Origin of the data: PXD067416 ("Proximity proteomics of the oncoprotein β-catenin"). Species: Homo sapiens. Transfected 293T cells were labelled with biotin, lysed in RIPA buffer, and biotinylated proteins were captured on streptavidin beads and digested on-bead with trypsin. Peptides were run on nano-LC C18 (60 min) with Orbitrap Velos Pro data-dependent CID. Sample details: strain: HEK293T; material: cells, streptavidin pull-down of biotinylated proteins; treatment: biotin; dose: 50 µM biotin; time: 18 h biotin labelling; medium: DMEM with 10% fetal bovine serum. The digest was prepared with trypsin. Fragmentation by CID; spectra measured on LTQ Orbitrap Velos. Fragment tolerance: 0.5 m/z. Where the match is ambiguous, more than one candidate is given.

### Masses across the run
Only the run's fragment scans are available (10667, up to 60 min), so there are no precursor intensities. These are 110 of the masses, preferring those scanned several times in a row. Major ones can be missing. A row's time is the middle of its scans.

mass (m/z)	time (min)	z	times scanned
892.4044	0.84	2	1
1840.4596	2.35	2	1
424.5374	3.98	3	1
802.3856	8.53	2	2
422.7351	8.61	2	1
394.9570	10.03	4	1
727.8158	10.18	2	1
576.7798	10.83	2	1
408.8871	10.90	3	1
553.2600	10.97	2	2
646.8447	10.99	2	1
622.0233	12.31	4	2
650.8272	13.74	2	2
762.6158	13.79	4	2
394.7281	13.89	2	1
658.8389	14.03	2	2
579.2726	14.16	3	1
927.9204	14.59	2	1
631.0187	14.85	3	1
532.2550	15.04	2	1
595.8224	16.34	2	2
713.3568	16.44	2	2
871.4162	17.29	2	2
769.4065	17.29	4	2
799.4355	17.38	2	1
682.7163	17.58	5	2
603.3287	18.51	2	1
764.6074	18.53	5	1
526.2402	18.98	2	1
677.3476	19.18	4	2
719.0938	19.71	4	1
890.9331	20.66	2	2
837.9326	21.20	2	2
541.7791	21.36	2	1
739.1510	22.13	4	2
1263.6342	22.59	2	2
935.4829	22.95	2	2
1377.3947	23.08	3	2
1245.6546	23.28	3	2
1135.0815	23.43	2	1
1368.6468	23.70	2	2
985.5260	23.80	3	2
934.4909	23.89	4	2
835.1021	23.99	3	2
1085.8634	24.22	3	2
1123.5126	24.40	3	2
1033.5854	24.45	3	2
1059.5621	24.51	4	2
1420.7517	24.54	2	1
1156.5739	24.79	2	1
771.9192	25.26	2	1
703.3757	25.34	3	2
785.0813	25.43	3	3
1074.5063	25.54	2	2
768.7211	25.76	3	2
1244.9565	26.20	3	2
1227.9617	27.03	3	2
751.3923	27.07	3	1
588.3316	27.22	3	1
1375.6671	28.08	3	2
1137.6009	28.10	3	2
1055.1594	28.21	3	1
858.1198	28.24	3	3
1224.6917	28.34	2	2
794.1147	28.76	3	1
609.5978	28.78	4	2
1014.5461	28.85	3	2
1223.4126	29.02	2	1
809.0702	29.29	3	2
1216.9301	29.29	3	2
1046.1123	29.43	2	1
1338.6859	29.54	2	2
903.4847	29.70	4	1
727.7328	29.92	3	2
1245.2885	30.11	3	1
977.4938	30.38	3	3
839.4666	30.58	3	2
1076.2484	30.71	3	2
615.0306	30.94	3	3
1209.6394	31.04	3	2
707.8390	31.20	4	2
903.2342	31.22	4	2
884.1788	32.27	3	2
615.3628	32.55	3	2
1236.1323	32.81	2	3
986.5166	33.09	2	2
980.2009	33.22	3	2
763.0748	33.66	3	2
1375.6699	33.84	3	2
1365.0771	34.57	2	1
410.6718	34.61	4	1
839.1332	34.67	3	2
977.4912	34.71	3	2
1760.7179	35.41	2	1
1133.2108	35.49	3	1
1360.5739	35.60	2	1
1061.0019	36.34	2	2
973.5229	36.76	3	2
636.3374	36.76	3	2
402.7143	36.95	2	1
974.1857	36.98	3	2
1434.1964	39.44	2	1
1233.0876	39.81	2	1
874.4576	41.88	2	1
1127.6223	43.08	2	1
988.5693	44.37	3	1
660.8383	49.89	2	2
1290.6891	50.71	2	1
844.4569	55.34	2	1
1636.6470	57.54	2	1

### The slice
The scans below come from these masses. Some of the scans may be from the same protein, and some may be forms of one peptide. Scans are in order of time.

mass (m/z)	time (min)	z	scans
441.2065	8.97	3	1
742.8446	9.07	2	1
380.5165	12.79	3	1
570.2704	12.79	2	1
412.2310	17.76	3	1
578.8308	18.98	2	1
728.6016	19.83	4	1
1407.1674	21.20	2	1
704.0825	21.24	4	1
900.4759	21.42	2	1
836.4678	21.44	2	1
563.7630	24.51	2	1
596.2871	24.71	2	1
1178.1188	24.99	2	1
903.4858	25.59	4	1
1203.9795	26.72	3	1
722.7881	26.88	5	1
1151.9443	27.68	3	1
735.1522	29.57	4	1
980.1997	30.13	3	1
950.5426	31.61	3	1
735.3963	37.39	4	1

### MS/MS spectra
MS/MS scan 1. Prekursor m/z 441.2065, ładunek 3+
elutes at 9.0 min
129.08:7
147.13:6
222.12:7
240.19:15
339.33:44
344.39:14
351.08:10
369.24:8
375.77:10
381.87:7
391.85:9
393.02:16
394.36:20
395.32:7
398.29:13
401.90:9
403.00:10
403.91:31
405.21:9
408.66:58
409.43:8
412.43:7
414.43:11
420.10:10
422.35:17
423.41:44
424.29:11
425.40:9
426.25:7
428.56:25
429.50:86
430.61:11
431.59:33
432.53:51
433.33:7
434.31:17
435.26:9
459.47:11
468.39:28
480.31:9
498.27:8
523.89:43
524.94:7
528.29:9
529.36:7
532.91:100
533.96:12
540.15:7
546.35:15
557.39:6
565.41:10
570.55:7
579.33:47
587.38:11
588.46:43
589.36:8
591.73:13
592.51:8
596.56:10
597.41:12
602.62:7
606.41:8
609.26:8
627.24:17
Annotated peaks:
mz,ion
147.13,y1 +K
432.53,y3 +RE
546.35,y4 +N
339.33,y5 2+ +M
403.91,y6 2+ +E
468.39,y7 2+ +E
532.91,y8 2+ +E
523.89,b8 2+
588.46,b9 2+ +E
129.08,y1-H2O
528.29,y4-H2O
240.19,b2-H2O
369.24,b3-H2O
498.27,b4-H2O
579.33,b9-H2O 2+
What it could be:
- EKEEEMNREK: 99%
Protein: WD repeat-containing protein 70 (WDR70, Q9NW82)

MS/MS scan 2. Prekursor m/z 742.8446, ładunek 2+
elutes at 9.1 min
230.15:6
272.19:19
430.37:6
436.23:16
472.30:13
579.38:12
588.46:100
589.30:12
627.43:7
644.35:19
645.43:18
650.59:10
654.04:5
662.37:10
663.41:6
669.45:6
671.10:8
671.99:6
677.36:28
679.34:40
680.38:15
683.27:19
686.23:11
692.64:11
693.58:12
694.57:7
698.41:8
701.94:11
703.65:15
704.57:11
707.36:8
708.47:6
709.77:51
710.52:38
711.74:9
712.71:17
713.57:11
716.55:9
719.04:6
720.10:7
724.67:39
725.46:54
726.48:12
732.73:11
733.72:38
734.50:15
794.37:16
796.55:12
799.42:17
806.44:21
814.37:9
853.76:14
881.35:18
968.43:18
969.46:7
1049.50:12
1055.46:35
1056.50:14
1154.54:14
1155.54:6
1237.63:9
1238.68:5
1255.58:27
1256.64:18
Annotated peaks:
mz,ion
436.23,y4
679.34,y7 +GGE
794.37,y8 +N[Deamidated]
881.35,y9 +S
968.43,y10 +S
1055.46,y11 +S
1154.54,y12 +V
1255.58,y13 +T
692.64,y14 2+ +K
230.15,b2 +TK
430.37,b4 +TV
806.44,b8
1049.50,b11 +GGE
733.72,p-H2O 2+
680.38,y7 iso1
969.46,y10 iso1
1056.50,y11 iso1
1155.54,y12 iso1
1256.64,y13 iso1
What it could be:
- TKTVSSSN[Deamidated]GGESSSR: 98%
Protein: PEST proteolytic signal-containing nuclear protein (PCNP, Q8WW12)

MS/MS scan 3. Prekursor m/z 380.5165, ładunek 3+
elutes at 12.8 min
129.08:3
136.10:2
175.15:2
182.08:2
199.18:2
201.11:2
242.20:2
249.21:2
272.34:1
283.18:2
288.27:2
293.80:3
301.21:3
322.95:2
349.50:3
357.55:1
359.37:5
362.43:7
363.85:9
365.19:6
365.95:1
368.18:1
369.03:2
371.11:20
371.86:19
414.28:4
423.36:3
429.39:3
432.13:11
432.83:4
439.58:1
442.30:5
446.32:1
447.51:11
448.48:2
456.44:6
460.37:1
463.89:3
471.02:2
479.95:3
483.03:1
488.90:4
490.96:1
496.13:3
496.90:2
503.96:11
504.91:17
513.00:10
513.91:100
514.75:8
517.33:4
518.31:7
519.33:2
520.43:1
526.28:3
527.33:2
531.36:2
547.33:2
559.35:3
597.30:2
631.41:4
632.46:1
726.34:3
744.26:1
Annotated peaks:
mz,ion
182.08,y1 +Y
526.28,y4 +DKT
597.30,y5 +A
726.34,y6 +E
363.85,y6 2+
432.13,y7 2+ +H
513.91,y8 2+ +Y
414.28,b3 +LYH
365.19,b6 2+ +EAD
429.39,b7 2+ +K
479.95,b8 2+ +T
504.91,y8-H2O 2+
249.21,a2
136.10,Imm-Y
What it could be:
- LYHEADKTY: 99%
Protein: TIP41-like protein (TIPRL, O75663)

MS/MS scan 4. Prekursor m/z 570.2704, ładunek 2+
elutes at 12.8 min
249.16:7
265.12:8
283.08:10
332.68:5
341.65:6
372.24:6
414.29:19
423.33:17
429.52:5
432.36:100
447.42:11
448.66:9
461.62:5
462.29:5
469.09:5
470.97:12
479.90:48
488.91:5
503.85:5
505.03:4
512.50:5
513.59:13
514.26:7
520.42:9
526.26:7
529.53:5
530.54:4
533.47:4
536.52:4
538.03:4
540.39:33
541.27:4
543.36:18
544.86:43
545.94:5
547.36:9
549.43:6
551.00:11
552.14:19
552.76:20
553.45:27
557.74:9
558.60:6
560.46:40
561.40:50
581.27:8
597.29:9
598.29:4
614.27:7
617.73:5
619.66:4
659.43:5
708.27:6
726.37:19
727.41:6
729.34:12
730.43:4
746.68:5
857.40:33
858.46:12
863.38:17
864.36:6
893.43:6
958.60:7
The same neutral mass as scan 3, at another charge and at about the same time. Shared peaks include scan 3's b3, b8 2+, y4, y5, y6 and y7 2+.
Annotated peaks:
mz,ion
283.08,y2 +TY
526.26,y4 +DK
597.29,y5 +A
726.37,y6 +E
863.38,y7 +H
432.36,y7 2+
414.29,b3 +LYH
543.36,b4 +E
614.27,b5 +A
729.34,b6 +D
857.40,b7 +K
958.60,b8 +T
479.90,b8 2+
265.12,y2-H2O
708.27,y6-H2O
423.33,y7-H2O 2+
249.16,a2
561.40,p-H2O 2+
598.29,y5 iso1
727.41,y6 iso1
730.43,b6 iso1
858.46,b7 iso1
864.36,y7 iso1
What it could be:
- LYHEADKTY: 99%
Protein: TIP41-like protein (TIPRL, O75663)

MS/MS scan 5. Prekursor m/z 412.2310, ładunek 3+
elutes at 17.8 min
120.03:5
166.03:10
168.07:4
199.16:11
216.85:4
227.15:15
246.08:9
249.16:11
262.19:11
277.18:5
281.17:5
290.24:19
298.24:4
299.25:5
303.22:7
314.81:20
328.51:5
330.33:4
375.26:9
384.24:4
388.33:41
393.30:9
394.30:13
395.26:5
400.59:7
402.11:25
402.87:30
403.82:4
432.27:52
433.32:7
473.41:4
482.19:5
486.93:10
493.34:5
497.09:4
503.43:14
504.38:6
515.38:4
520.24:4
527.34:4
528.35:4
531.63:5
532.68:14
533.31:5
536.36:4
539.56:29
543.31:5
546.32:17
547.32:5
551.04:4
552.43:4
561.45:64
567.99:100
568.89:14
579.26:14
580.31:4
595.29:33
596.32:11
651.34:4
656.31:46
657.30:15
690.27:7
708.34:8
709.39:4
Annotated peaks:
mz,ion
432.27,y3 +AWR
393.30,b6-H2O 2+
561.45,y4 or b4
120.03,Imm-F
433.32,y3 iso1
What it could be:
- RRTFLEAWR: 70%
Protein: Endosialin (CD248, Q9HCU0), if the peptide is right

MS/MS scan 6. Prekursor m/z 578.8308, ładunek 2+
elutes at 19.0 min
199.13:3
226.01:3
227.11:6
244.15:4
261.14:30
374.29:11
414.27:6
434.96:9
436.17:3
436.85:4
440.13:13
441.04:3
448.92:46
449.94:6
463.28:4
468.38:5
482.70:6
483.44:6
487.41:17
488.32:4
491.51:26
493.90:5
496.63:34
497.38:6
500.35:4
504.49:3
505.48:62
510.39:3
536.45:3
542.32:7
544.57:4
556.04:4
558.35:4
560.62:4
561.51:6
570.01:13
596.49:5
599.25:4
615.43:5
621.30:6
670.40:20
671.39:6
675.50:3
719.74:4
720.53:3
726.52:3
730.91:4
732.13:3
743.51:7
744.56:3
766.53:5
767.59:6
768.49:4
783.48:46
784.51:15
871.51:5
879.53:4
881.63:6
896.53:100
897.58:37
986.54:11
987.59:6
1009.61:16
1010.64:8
Annotated peaks:
mz,ion
261.14,y2 +LE
374.29,y3 +L
487.41,y4 +L
558.35,y5 +A
615.43,y6 +G
743.51,y7 +Q
871.51,y8 +K
986.54,y9 +D
414.27,b4
542.32,b5 +Q
670.40,b7 +GA
783.48,b8 +L
896.53,b9 +L
448.92,b9 2+
1009.61,b10 +L
505.48,b10 2+
726.52,y7-NH3
766.53,b8-NH3
879.53,b9-NH3
570.01,p-H2O 2+
488.32,y4 iso1
671.39,b7 iso1
744.56,y7 iso1
784.51,b8 iso1
897.58,b9 iso1
987.59,y9 iso1
1010.64,b10 iso1
What it could be:
- GIDKQGALLLE: 99%
Protein: Bifunctional ligase/repressor BirA (birA, P06709, Escherichia coli), a common contaminant

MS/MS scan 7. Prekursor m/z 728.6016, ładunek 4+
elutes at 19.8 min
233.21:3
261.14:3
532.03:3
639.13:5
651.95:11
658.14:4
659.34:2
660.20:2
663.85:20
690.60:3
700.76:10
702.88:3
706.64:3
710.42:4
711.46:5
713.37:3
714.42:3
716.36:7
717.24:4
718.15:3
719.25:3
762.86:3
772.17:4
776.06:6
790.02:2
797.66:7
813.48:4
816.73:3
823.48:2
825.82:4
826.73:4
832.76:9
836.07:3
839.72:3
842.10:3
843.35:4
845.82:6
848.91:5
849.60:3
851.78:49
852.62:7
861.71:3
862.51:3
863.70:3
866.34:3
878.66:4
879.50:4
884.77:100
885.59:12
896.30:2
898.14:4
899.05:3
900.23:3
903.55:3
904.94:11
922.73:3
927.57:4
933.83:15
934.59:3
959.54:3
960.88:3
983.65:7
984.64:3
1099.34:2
Annotated peaks: no assignments
What it could be: no reliable match

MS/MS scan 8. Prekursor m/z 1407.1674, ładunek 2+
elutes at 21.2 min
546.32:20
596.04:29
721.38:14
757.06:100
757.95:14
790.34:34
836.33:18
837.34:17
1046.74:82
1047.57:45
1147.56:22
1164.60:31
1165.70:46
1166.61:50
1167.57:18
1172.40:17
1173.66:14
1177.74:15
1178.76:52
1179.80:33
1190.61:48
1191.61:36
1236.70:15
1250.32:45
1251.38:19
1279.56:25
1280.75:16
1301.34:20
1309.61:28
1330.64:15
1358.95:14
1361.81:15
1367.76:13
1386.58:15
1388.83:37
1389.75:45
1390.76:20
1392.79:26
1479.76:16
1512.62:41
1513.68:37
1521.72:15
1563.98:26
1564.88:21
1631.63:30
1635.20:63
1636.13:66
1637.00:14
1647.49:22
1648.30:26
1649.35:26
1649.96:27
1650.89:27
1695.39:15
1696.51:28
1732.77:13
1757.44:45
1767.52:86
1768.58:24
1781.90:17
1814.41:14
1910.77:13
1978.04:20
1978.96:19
Annotated peaks:
mz,ion
546.32,y4
790.34,y6 +ED
1164.60,y9 +QMD
1279.56,y10 +D
1392.79,y11 +L
1978.04,y16
1172.40,y19 2+ +HLD
1236.70,y20 2+ +E
1301.34,y21 2+ +E
721.38,b6
836.33,b7 +D
1165.70,b10 +SEI
1649.96,b14
1147.56,b10-H2O or y9-NH3
1280.75,y10 iso1
1650.89,b14 iso1
1978.96,y16 iso1
What it could be:
- LVEEHLDSEIQKLDQMDEDELER: 90%
Protein: Thioredoxin domain-containing protein 9 (TXNDC9, O14530)

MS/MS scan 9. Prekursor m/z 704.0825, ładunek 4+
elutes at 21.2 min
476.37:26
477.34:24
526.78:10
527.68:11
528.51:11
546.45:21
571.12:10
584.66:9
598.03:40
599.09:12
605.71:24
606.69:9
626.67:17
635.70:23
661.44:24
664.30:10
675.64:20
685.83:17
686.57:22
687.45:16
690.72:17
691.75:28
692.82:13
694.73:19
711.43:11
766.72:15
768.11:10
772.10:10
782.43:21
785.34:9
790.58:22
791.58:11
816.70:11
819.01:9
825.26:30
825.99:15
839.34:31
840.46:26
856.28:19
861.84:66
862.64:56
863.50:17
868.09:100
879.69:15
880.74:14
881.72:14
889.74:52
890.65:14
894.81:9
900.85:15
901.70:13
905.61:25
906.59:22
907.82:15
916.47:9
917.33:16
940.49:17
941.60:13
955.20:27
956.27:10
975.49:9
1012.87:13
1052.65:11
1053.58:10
Annotated peaks:
mz,ion
546.45,y4
661.44,y5 +D
790.58,y6 +E
881.72,y14 2+
868.09,y21 3+
1052.65,b9
768.11,b13 2+
889.74,b15 2+ +DQ
955.20,b16 2+ +M
1012.87,b17 2+ +D
905.61,y7 or b8-H2O
791.58,y6 iso1
What it could be:
- LVEEHLDSEIQKLDQMDEDELER: 99%
Protein: Thioredoxin domain-containing protein 9 (TXNDC9, O14530)

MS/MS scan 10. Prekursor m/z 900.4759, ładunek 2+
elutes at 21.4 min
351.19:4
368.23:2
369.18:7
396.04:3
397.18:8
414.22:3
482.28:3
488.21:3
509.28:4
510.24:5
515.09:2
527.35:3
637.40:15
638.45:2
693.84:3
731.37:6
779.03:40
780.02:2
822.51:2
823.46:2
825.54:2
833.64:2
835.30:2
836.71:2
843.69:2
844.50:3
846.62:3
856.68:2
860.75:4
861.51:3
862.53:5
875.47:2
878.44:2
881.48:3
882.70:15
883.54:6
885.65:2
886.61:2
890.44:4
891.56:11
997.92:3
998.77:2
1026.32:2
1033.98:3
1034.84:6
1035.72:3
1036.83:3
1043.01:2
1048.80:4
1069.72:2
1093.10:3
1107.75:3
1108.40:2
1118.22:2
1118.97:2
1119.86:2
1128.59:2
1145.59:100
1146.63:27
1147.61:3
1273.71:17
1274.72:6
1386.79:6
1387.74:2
Annotated peaks:
mz,ion
488.21,y4
731.37,y7 +GGE
862.53,y8 +M
1145.59,y10 +PW
1273.71,y11 +K
1386.79,y12 +I
779.03,y14 2+ +GI
414.22,b4
527.35,b5 +I
1069.72,b9
844.50,y8-H2O
1128.59,y10-NH3
397.18,b4-NH3
509.28,b5-H2O
510.24,b5-NH3
637.40,b6-H2O or y11 2+
891.56,p-H2O 2+
1146.63,y10 iso1
1274.72,y11 iso1
1387.74,y12 iso1
What it could be:
- QDGIIKPWMGGEISLR: 99%
Protein: Bifunctional ligase/repressor BirA (birA, P06709, Escherichia coli), a common contaminant

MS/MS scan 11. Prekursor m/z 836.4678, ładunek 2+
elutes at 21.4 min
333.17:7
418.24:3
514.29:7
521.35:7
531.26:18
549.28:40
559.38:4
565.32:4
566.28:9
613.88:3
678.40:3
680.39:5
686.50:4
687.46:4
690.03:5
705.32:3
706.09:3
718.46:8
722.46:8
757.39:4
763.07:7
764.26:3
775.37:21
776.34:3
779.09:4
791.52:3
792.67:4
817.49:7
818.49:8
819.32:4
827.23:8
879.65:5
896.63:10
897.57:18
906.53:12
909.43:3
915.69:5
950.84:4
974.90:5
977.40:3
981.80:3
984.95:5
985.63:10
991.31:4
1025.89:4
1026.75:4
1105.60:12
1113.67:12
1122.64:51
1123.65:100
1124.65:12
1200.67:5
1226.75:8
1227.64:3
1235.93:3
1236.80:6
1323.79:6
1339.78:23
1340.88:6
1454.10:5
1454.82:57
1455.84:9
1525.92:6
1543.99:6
Annotated peaks:
mz,ion
549.28,y4
775.37,y6 +LL
565.32,b5
678.40,b6 +L
896.63,b8 +AF
1122.64,b10 +LL
531.26,y4-H2O
757.39,y6-H2O
1236.80,y10-NH3
1323.79,y11-NH3
1525.92,y13-NH3
1105.60,b10-NH3
776.34,y6 iso1
What it could be:
- KMASFLAFLLLNFR isolated at M+1: 80%
Protein: Butyrophilin subfamily 3 member A1 (BTN3A1, O00481), if the peptide is right

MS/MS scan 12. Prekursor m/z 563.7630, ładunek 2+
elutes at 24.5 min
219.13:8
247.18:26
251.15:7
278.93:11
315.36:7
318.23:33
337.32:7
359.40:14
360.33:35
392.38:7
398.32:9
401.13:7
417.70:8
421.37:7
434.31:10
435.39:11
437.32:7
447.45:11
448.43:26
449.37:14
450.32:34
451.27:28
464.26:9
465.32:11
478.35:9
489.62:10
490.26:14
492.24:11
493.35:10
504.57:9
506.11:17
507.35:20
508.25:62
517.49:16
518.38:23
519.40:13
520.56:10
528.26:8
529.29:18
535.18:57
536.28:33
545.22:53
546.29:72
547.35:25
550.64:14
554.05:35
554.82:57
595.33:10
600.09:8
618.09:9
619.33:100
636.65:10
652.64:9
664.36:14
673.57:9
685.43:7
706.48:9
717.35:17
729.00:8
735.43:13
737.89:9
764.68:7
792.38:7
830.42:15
Annotated peaks:
mz,ion
508.25,y4
735.43,y7 +GGL
392.38,b3 +MFI
506.11,b5 +GG
619.33,b6 +L
706.48,b7 +S
490.26,y4-H2O
717.35,y7-H2O
251.15,a2
554.82,p-H2O 2+
What it could be:
- MFIGGLSWDT: 98%
Protein: Heterogeneous nuclear ribonucleoprotein D0 (HNRNPD, Q14103) (or a close relative)

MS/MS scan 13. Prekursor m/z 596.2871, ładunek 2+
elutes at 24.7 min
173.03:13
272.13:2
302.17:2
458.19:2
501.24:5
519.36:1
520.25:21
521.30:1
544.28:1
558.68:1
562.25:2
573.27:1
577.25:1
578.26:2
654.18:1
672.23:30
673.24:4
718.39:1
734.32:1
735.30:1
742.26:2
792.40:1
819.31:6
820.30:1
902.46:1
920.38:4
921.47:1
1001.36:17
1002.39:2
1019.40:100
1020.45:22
Annotated peaks:
mz,ion
173.03,y2 +PG
272.13,y3 +V
520.25,y5 +FT
458.19,b4
672.23,b6 +DV
819.31,b7 +F
920.38,b8 +T
1019.40,b9 +V
1001.36,b9-H2O
521.30,y5 iso1
673.24,b6 iso1
820.30,b7 iso1
921.47,b8 iso1
1020.45,b9 iso1
What it could be:
- DWGVDVFTVPG: 99%
Protein: Bifunctional ligase/repressor BirA (birA, P06709, Escherichia coli), a common contaminant

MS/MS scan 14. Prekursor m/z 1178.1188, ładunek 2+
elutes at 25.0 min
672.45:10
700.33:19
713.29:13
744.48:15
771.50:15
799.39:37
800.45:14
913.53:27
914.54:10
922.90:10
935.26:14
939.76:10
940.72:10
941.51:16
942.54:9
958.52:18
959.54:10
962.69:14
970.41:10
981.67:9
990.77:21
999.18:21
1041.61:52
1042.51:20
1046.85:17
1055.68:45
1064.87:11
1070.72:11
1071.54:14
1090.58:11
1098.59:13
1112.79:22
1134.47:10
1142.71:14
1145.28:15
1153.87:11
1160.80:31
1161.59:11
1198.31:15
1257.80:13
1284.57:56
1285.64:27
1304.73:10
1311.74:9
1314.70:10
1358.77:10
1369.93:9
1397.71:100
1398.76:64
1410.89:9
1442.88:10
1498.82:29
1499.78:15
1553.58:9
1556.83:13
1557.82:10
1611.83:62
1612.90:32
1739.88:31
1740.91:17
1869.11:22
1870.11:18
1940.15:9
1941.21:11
Annotated peaks:
mz,ion
744.48,y7
958.52,y9 +TL
1071.54,y10 +I
1257.80,y11 +W
1314.70,y12 +G
1442.88,y13 +Q
1556.83,y14 +N
700.33,b6
799.39,b7 +V
913.53,b8 +N
1041.61,b9 +Q
1098.59,b10 +G
1284.57,b11 +W
1397.71,b12 +I
1498.82,b13 +T
1611.83,b14 +L
1739.88,b15 +Q
999.18,b18 2+ +EAG
1055.68,b19 2+ +I
941.51,y9-NH3
672.45,a6
771.50,a7
800.45,b7 iso1
914.54,b8 iso1
942.54,y9-NH3 iso1
959.54,y9 iso1
1042.51,b9 iso1
1285.64,b11 iso1
1398.76,b12 iso1
1499.78,b13 iso1
1557.82,y14 iso1
1612.90,b14 iso1
1740.91,b15 iso1
What it could be:
- RVEESVVNQGWITLQEAGINL: 99%
Protein: Bifunctional ligase/repressor BirA (birA, P06709, Escherichia coli), a common contaminant

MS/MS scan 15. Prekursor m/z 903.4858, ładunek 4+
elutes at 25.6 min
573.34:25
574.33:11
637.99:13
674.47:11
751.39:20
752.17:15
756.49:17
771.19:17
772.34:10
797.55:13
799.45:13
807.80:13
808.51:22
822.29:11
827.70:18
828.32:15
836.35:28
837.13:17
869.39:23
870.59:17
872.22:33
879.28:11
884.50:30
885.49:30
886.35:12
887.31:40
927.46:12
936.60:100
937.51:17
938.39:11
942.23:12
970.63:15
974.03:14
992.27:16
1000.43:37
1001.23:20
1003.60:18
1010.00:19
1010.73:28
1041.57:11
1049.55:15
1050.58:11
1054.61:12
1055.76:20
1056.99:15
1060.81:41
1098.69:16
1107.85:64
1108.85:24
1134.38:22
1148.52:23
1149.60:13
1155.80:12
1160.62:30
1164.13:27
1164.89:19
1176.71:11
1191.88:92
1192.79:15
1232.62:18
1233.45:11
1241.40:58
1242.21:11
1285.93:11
Against scan 14, this peptide measures about 1255.69 Da heavier. Recurring here: scan 14's b7, b9 and b19 2+.
Annotated peaks:
mz,ion
674.47,y6
1003.60,y9 +N[Deamidated]TL
872.22,y16 2+
936.60,y17 2+ +E
1000.43,y18 2+ +Q
1107.85,y20 2+ +TL
1164.13,y21 2+ +I
1285.93,y23 2+ +GW
799.45,b7
1041.57,b9 +NQ
970.63,b17 2+
1055.76,b19 2+ +GI
1098.69,b10 or y20-H2O 2+
What it could be:
- RVEESVVNQGWITLQEAGINLDRN[Deamidated]TLAAMLIR: 85%
- RVEESVVNQGWITLQEAGIN[Deamidated]LDRNTLAAMLIR: 5%
Positional isomers that this scan does not fully resolve.
Protein: Bifunctional ligase/repressor BirA (birA, P06709, Escherichia coli), a common contaminant

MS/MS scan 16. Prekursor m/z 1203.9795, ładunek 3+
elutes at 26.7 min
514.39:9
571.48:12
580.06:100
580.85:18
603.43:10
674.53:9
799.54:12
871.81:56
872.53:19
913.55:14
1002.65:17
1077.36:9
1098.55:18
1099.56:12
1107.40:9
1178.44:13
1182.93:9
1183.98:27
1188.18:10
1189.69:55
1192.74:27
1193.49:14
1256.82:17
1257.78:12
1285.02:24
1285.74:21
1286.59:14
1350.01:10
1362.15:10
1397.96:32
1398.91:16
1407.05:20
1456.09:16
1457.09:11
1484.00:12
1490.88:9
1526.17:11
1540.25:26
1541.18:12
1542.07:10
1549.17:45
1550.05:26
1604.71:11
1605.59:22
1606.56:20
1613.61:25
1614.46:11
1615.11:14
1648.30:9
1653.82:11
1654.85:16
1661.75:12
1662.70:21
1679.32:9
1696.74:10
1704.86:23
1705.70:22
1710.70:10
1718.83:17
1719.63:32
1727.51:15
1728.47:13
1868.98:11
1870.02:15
Relative to scan 15, the neutral mass is about 1.00 Da lighter. Recurring here: that scan's b7, y6, y16 2+ and y20 2+.
Annotated peaks:
mz,ion
603.43,y5
674.53,y6 +A
1002.65,y9 +NTL
580.06,y10 2+ +R
871.81,y16 2+
1107.40,y20 2+
1456.09,y26 2+
1549.17,y28 2+ +SV
1613.61,y29 2+ +E
1727.51,y31 2+ +VE
799.54,b7
913.55,b8 +N
1098.55,b10 +QG
1397.96,b12 +WI
1868.98,b16
1362.15,b24 2+
1605.59,b29 2+
514.39,b4 or y4-H2O
1256.82,y22 2+ or y11-NH3
1099.56,b10 iso1
1398.91,b12 iso1
1870.02,b16 iso1
What it could be:
- RVEESVVNQGWITLQEAGINLDRNTLAAMLIR: 99%
Protein: Bifunctional ligase/repressor BirA (birA, P06709, Escherichia coli), a common contaminant

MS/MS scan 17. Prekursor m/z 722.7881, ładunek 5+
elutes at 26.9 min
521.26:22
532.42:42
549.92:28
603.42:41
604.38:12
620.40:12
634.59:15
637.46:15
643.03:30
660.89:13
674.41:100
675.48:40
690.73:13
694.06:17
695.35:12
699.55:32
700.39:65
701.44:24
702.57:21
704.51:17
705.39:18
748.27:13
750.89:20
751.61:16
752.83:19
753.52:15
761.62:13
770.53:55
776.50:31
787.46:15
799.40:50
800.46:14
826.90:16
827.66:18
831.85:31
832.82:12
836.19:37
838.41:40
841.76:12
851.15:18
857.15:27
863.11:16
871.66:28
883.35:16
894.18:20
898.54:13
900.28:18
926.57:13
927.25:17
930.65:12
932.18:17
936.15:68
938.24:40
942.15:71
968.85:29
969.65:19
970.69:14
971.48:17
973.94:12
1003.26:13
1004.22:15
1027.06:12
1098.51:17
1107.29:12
The same neutral mass as scan 16, at another charge and at about the same time. Shared peaks include that scan's b7, b10, y5, y6, y16 2+ and y20 2+.
Annotated peaks:
mz,ion
532.42,y4
603.42,y5 +A
674.41,y6 +A
787.46,y7 +L
836.19,y15 2+
871.66,y16 2+ +A
936.15,y17 2+ +E
1107.29,y20 2+ +TLQ
776.50,y21 3+ +I
838.41,y22 3+ +W
938.24,y25 3+ +NQG
700.39,b6
799.40,b7 +V
521.26,b9 2+ +NQ
1098.51,b10 +G
549.92,b10 2+
643.03,b11 2+ +W
699.55,b12 2+ +I
942.15,b25 3+
604.38,y5 iso1
675.48,y6 iso1
701.44,b6 iso1
800.46,b7 iso1
What it could be:
- RVEESVVNQGWITLQEAGINLDRNTLAAMLIR: 99%
Protein: Bifunctional ligase/repressor BirA (birA, P06709, Escherichia coli), a common contaminant

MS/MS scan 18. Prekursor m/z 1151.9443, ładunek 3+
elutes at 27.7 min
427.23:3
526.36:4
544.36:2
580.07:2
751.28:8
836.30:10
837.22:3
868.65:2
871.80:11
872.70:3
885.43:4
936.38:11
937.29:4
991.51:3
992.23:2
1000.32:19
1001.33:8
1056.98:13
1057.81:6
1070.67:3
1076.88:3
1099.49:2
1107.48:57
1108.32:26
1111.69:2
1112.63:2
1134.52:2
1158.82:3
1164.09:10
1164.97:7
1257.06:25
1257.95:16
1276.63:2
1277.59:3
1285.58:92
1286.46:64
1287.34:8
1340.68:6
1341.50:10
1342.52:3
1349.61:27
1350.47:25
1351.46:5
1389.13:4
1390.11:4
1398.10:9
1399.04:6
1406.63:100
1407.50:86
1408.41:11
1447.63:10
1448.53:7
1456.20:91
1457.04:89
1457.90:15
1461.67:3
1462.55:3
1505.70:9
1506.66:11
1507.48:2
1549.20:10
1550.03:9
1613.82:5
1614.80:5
Against scan 17, this peptide measures about 156.09 Da lighter. Recurring here: that scan's y15 2+, y16 2+, y17 2+ and y20 2+. Moved by the same mass: scan 17's b6 to 544.36 (b5 here).
Annotated peaks:
mz,ion
1158.82,y10
580.07,y10 2+
751.28,y13 2+ +NLD
1613.82,y14 +I
836.30,y15 2+ +G
871.80,y16 2+ +A
936.38,y17 2+ +E
1000.32,y18 2+ +Q
1056.98,y19 2+ +L
1107.48,y20 2+ +T
1164.09,y21 2+ +I
1257.06,y22 2+ +W
1285.58,y23 2+ +G
1349.61,y24 2+ +Q
1406.63,y25 2+ +N
1456.20,y26 2+ +V
1505.70,y27 2+ +V
1549.20,y28 2+ +S
544.36,b5
885.43,b8 +VNQ
1461.67,b27 2+
427.23,b4-H2O
526.36,b5-H2O
1614.80,y14 iso1
What it could be:
- VEESVVNQGWITLQEAGINLDRNTLAAMLIR: 99%
Protein: Bifunctional ligase/repressor BirA (birA, P06709, Escherichia coli), a common contaminant

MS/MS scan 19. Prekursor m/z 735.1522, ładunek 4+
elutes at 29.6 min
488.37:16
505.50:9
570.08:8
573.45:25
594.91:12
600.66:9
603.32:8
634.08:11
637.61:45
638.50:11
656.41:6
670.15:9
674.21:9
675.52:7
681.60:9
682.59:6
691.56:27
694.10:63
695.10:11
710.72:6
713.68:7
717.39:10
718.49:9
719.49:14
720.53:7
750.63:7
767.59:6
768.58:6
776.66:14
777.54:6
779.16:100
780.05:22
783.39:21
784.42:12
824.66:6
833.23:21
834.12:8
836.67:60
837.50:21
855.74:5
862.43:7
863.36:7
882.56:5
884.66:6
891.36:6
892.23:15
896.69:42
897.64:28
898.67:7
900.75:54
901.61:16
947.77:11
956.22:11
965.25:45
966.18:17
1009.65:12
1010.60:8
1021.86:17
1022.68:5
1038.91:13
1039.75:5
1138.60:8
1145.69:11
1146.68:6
Compared with scan 10, the neutral mass is about 1137.64 Da heavier. Shared peaks include scan 10's y4, y8, y10 and y14 2+.
Annotated peaks:
mz,ion
488.37,y4
862.43,y8
1145.69,y10 +PW
573.45,y10 2+
637.61,y11 2+ +K
694.10,y12 2+ +I
750.63,y13 2+ +I
779.16,y14 2+ +G
836.67,y15 2+ +D
900.75,y16 2+ +Q
965.25,y17 2+ +E
1021.86,y18 2+ +L
681.60,y18 3+
783.39,b8
896.69,b9 +L
1009.65,b10 +L
505.50,b10 2+
1138.60,b11 +E
570.08,b11 2+
634.08,b12 2+ +Q
691.56,b13 2+ +D
776.66,b15 2+ +GI
833.23,b16 2+ +I
1038.91,b19 2+ +KPW
656.41,y6-H2O
784.42,b8 iso1
897.64,b9 iso1
1010.60,b10 iso1
1146.68,y10 iso1
What it could be:
- GIDKQGALLLEQDGIIKPWMGGEISLR: 99%
Protein: Bifunctional ligase/repressor BirA (birA, P06709, Escherichia coli), a common contaminant

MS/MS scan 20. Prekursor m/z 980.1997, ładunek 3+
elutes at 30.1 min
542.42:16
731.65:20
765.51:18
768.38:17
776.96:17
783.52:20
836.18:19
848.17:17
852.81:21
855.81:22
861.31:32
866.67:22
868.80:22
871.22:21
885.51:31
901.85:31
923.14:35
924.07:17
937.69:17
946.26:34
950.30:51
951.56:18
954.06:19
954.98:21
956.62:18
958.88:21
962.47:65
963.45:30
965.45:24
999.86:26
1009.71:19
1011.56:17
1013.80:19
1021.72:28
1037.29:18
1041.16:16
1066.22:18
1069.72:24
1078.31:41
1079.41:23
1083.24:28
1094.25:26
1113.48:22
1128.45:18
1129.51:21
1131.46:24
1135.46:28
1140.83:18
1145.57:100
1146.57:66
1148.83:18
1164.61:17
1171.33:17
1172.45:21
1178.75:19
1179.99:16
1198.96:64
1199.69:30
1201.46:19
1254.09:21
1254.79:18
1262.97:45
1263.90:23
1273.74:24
Annotated peaks:
mz,ion
1145.57,y10
1273.74,y11 +K
1021.72,y18 2+
1078.31,y19 2+ +L
1198.96,y22 2+ +GAL
1262.97,y23 2+ +Q
923.14,y25 3+ +DK
542.42,b5
783.52,b8 +GAL
1009.71,b10 +LL
765.51,b8-H2O
1146.57,y10 iso1
What it could be:
- GIDKQGALLLEQDGIIKPWMGGEISLR isolated at M+1: 65%
- GIDKQGALLLEQ[Deamidated]DGIIKPWMGGEISLR: 20%
Deamidation and a 13C precursor both add about 1 Da.
Protein: Bifunctional ligase/repressor BirA (birA, P06709, Escherichia coli), a common contaminant

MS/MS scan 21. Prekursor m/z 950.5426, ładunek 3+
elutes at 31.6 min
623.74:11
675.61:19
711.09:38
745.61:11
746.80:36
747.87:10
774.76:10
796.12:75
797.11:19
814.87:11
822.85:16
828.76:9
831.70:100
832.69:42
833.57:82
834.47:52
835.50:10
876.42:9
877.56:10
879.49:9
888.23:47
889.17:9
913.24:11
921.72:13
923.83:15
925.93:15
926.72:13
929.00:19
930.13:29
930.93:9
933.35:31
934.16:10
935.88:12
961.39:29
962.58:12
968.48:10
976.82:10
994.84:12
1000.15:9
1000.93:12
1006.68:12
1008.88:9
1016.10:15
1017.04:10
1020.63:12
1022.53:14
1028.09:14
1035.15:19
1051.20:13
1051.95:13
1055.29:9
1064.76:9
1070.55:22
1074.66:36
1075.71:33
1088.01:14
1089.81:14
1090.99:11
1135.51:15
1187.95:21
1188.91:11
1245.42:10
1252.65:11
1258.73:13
Annotated peaks:
mz,ion
833.57,y7
1074.66,y9 +LQ
1258.73,y11 +AL
1022.53,b11
675.61,b14 2+ +VNN
711.09,b15 2+ +A
746.80,b16 2+ +A
796.12,b17 2+ +V
831.70,b18 2+ +A
888.23,b19 2+ +L
1008.88,b21 2+ +LQ
834.47,y7 iso1
What it could be:
- ALGSVGPVDLLVNNAAVALLQPFLEVTK isolated at M+1: 50%
- ALGSVGPVDLLVN[Deamidated]NAAVALLQPFLEVTK: 20%
- ALGSVGPVDLLVNN[Deamidated]AAVALLQPFLEVTK: 15%
Protein: L-xylulose reductase (DCXR, Q7Z4W1)

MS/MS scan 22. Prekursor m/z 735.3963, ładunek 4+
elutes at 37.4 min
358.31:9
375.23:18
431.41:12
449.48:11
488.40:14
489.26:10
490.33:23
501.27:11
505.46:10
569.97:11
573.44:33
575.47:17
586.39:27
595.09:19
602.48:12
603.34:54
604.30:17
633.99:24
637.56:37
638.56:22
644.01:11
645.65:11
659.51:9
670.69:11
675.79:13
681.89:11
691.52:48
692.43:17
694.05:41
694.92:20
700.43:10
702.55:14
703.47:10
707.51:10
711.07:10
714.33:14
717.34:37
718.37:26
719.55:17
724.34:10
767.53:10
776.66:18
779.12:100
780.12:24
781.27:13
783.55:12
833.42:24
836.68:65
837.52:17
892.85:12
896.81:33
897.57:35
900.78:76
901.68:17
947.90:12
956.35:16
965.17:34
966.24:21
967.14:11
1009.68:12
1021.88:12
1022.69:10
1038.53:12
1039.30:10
Relative to scan 19, the neutral mass is about 0.98 Da heavier. Recurring here: scan 19's b16 2+, y4, y10 2+, y11 2+, y12 2+, y14 2+, y15 2+ and y16 2+.
Annotated peaks:
mz,ion
375.23,y3 +SLR
488.40,y4 +I
573.44,y10 2+
637.56,y11 2+ +K
694.05,y12 2+ +I
779.12,y14 2+ +GI
836.68,y15 2+ +D
900.78,y16 2+ +Q[Deamidated]
783.55,b8
1009.68,b10 +LL
505.46,b10 2+
569.97,b11 2+ +E
833.42,b16 2+
897.57,b17 2+ +K
What it could be:
- GIDKQGALLLEQ[Deamidated]DGIIKPWMGGEISLR: 85%
Protein: Bifunctional ligase/repressor BirA (birA, P06709, Escherichia coli), a common contaminant

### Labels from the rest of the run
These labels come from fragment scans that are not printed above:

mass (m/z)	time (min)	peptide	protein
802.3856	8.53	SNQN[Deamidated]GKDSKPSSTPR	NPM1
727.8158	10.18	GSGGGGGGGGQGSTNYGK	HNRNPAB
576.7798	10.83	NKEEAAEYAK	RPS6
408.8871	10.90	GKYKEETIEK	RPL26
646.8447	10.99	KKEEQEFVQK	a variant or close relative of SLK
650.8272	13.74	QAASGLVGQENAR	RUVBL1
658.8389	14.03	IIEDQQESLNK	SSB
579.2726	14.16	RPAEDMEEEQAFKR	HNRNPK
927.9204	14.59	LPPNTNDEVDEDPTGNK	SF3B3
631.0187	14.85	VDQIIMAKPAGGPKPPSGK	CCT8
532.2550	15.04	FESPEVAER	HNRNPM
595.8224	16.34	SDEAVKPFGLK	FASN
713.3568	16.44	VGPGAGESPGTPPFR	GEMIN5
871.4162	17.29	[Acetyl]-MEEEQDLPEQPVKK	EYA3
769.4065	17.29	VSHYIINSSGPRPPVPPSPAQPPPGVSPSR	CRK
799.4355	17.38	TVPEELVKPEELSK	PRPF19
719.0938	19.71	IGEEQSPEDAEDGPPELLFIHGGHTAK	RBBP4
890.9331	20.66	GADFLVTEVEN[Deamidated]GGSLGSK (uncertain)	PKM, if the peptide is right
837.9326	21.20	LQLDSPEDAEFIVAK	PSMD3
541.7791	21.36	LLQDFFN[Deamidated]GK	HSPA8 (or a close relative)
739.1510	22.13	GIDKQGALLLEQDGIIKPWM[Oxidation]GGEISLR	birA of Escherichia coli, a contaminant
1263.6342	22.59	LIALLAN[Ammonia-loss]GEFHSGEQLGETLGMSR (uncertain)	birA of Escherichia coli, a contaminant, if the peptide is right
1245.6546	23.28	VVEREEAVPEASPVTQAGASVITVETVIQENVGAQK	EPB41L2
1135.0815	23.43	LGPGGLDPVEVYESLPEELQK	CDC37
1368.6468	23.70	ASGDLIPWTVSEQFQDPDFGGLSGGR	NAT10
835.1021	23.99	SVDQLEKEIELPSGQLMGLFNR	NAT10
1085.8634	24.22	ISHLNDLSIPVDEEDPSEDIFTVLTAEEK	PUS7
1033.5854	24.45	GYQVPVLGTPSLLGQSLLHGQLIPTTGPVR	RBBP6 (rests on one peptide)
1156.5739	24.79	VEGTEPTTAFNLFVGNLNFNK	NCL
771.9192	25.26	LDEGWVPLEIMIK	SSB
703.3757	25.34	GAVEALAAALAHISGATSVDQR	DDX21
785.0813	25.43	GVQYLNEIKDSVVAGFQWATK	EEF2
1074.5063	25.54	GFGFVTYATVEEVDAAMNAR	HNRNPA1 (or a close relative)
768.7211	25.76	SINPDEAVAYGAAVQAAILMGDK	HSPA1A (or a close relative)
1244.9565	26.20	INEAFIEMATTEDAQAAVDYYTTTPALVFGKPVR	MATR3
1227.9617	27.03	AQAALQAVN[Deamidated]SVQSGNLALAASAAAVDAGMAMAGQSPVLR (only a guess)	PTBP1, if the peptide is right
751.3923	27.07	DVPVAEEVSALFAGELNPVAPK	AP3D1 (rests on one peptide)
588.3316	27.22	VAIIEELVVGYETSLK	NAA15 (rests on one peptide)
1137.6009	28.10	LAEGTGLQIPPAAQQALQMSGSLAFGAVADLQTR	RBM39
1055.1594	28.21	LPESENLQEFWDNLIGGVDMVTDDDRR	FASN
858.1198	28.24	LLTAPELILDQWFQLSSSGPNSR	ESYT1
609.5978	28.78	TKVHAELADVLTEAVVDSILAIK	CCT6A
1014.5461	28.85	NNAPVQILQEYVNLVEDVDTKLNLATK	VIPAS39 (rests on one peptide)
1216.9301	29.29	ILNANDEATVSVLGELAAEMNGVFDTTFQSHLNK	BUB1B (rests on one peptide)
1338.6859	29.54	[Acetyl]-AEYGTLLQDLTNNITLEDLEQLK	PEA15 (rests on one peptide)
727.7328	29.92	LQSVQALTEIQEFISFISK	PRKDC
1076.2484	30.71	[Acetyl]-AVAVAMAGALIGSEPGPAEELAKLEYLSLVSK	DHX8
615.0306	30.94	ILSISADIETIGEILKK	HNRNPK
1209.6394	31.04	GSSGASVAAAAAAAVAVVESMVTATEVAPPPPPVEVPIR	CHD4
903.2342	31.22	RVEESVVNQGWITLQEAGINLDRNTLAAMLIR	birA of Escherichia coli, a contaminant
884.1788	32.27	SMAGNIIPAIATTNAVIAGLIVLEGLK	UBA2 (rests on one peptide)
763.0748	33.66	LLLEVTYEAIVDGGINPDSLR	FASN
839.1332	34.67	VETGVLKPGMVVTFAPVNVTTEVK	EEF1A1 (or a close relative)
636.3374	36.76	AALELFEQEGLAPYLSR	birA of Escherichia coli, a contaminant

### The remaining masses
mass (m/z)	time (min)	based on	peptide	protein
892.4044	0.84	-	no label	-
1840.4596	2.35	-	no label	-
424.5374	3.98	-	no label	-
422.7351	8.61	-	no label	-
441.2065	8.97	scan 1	EKEEEMNREK	WDR70
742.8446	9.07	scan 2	TKTVSSSN[Deamidated]GGESSSR	PCNP
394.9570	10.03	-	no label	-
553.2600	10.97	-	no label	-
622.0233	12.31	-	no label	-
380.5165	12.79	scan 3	LYHEADKTY	TIPRL
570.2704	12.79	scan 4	LYHEADKTY	TIPRL
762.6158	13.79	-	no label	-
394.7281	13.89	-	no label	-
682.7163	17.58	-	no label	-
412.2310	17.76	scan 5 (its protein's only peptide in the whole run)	RRTFLEAWR (uncertain)	CD248, if the peptide is right (rests on one peptide)
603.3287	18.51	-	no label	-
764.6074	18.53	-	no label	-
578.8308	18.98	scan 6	GIDKQGALLLE	birA of Escherichia coli, a contaminant
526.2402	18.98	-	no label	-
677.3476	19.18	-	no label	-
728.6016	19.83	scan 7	no label	-
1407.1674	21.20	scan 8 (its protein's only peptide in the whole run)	LVEEHLDSEIQKLDQMDEDELER	TXNDC9 (rests on one peptide)
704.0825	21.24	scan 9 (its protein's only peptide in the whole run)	LVEEHLDSEIQKLDQMDEDELER	TXNDC9 (rests on one peptide)
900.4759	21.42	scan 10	QDGIIKPWMGGEISLR	birA of Escherichia coli, a contaminant
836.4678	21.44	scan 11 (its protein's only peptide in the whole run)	KMASFLAFLLLNFR isolated at M+1 (uncertain)	BTN3A1, if the peptide is right (rests on one peptide)
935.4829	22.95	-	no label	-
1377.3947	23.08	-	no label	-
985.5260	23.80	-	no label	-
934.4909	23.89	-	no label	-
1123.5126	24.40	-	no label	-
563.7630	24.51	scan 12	MFIGGLSWDT	HNRNPD (or a close relative)
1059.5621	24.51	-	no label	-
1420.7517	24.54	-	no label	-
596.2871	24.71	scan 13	DWGVDVFTVPG	birA of Escherichia coli, a contaminant
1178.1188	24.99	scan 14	RVEESVVNQGWITLQEAGINL	birA of Escherichia coli, a contaminant
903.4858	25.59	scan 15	RVEESVVNQGWITLQEAGINLDRN[Deamidated]TLAAMLIR (site uncertain)	birA of Escherichia coli, a contaminant
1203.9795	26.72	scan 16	RVEESVVNQGWITLQEAGINLDRNTLAAMLIR	birA of Escherichia coli, a contaminant
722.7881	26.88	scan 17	RVEESVVNQGWITLQEAGINLDRNTLAAMLIR	birA of Escherichia coli, a contaminant
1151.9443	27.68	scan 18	VEESVVNQGWITLQEAGINLDRNTLAAMLIR	birA of Escherichia coli, a contaminant
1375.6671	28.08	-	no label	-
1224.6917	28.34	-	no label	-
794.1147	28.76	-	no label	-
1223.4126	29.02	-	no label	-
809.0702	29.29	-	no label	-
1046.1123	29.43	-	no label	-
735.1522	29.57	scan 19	GIDKQGALLLEQDGIIKPWMGGEISLR	birA of Escherichia coli, a contaminant
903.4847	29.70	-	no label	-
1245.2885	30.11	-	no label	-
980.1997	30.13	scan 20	GIDKQGALLLEQDGIIKPWMGGEISLR isolated at M+1 (uncertain)	birA of Escherichia coli, a contaminant
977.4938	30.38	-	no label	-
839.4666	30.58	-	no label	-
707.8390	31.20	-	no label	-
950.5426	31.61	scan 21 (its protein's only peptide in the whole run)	ALGSVGPVDLLVNNAAVALLQPFLEVTK isolated at M+1 (modification uncertain)	DCXR (rests on one peptide)
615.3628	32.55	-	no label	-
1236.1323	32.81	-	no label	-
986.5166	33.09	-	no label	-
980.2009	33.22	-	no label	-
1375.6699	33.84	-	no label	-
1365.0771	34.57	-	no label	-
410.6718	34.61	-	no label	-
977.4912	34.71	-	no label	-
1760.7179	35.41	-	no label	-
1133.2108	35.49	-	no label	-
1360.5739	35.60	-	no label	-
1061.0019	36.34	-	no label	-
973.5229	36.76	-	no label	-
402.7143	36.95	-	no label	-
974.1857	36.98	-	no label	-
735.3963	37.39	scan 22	GIDKQGALLLEQ[Deamidated]DGIIKPWMGGEISLR	birA of Escherichia coli, a contaminant
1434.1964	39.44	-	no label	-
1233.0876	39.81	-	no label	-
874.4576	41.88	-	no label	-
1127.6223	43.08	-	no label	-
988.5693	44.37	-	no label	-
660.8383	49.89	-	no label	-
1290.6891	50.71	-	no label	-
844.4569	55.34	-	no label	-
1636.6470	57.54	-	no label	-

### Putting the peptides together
- Scans 6, 10, 13, 14, 15, 16, 17, 18, 19, 20 and 22: 7 peptides of Bifunctional ligase/repressor BirA (birA, P06709, Escherichia coli), a common contaminant. These scans cover residues 45-55, 213-244 and 291-317 of its 321 residues.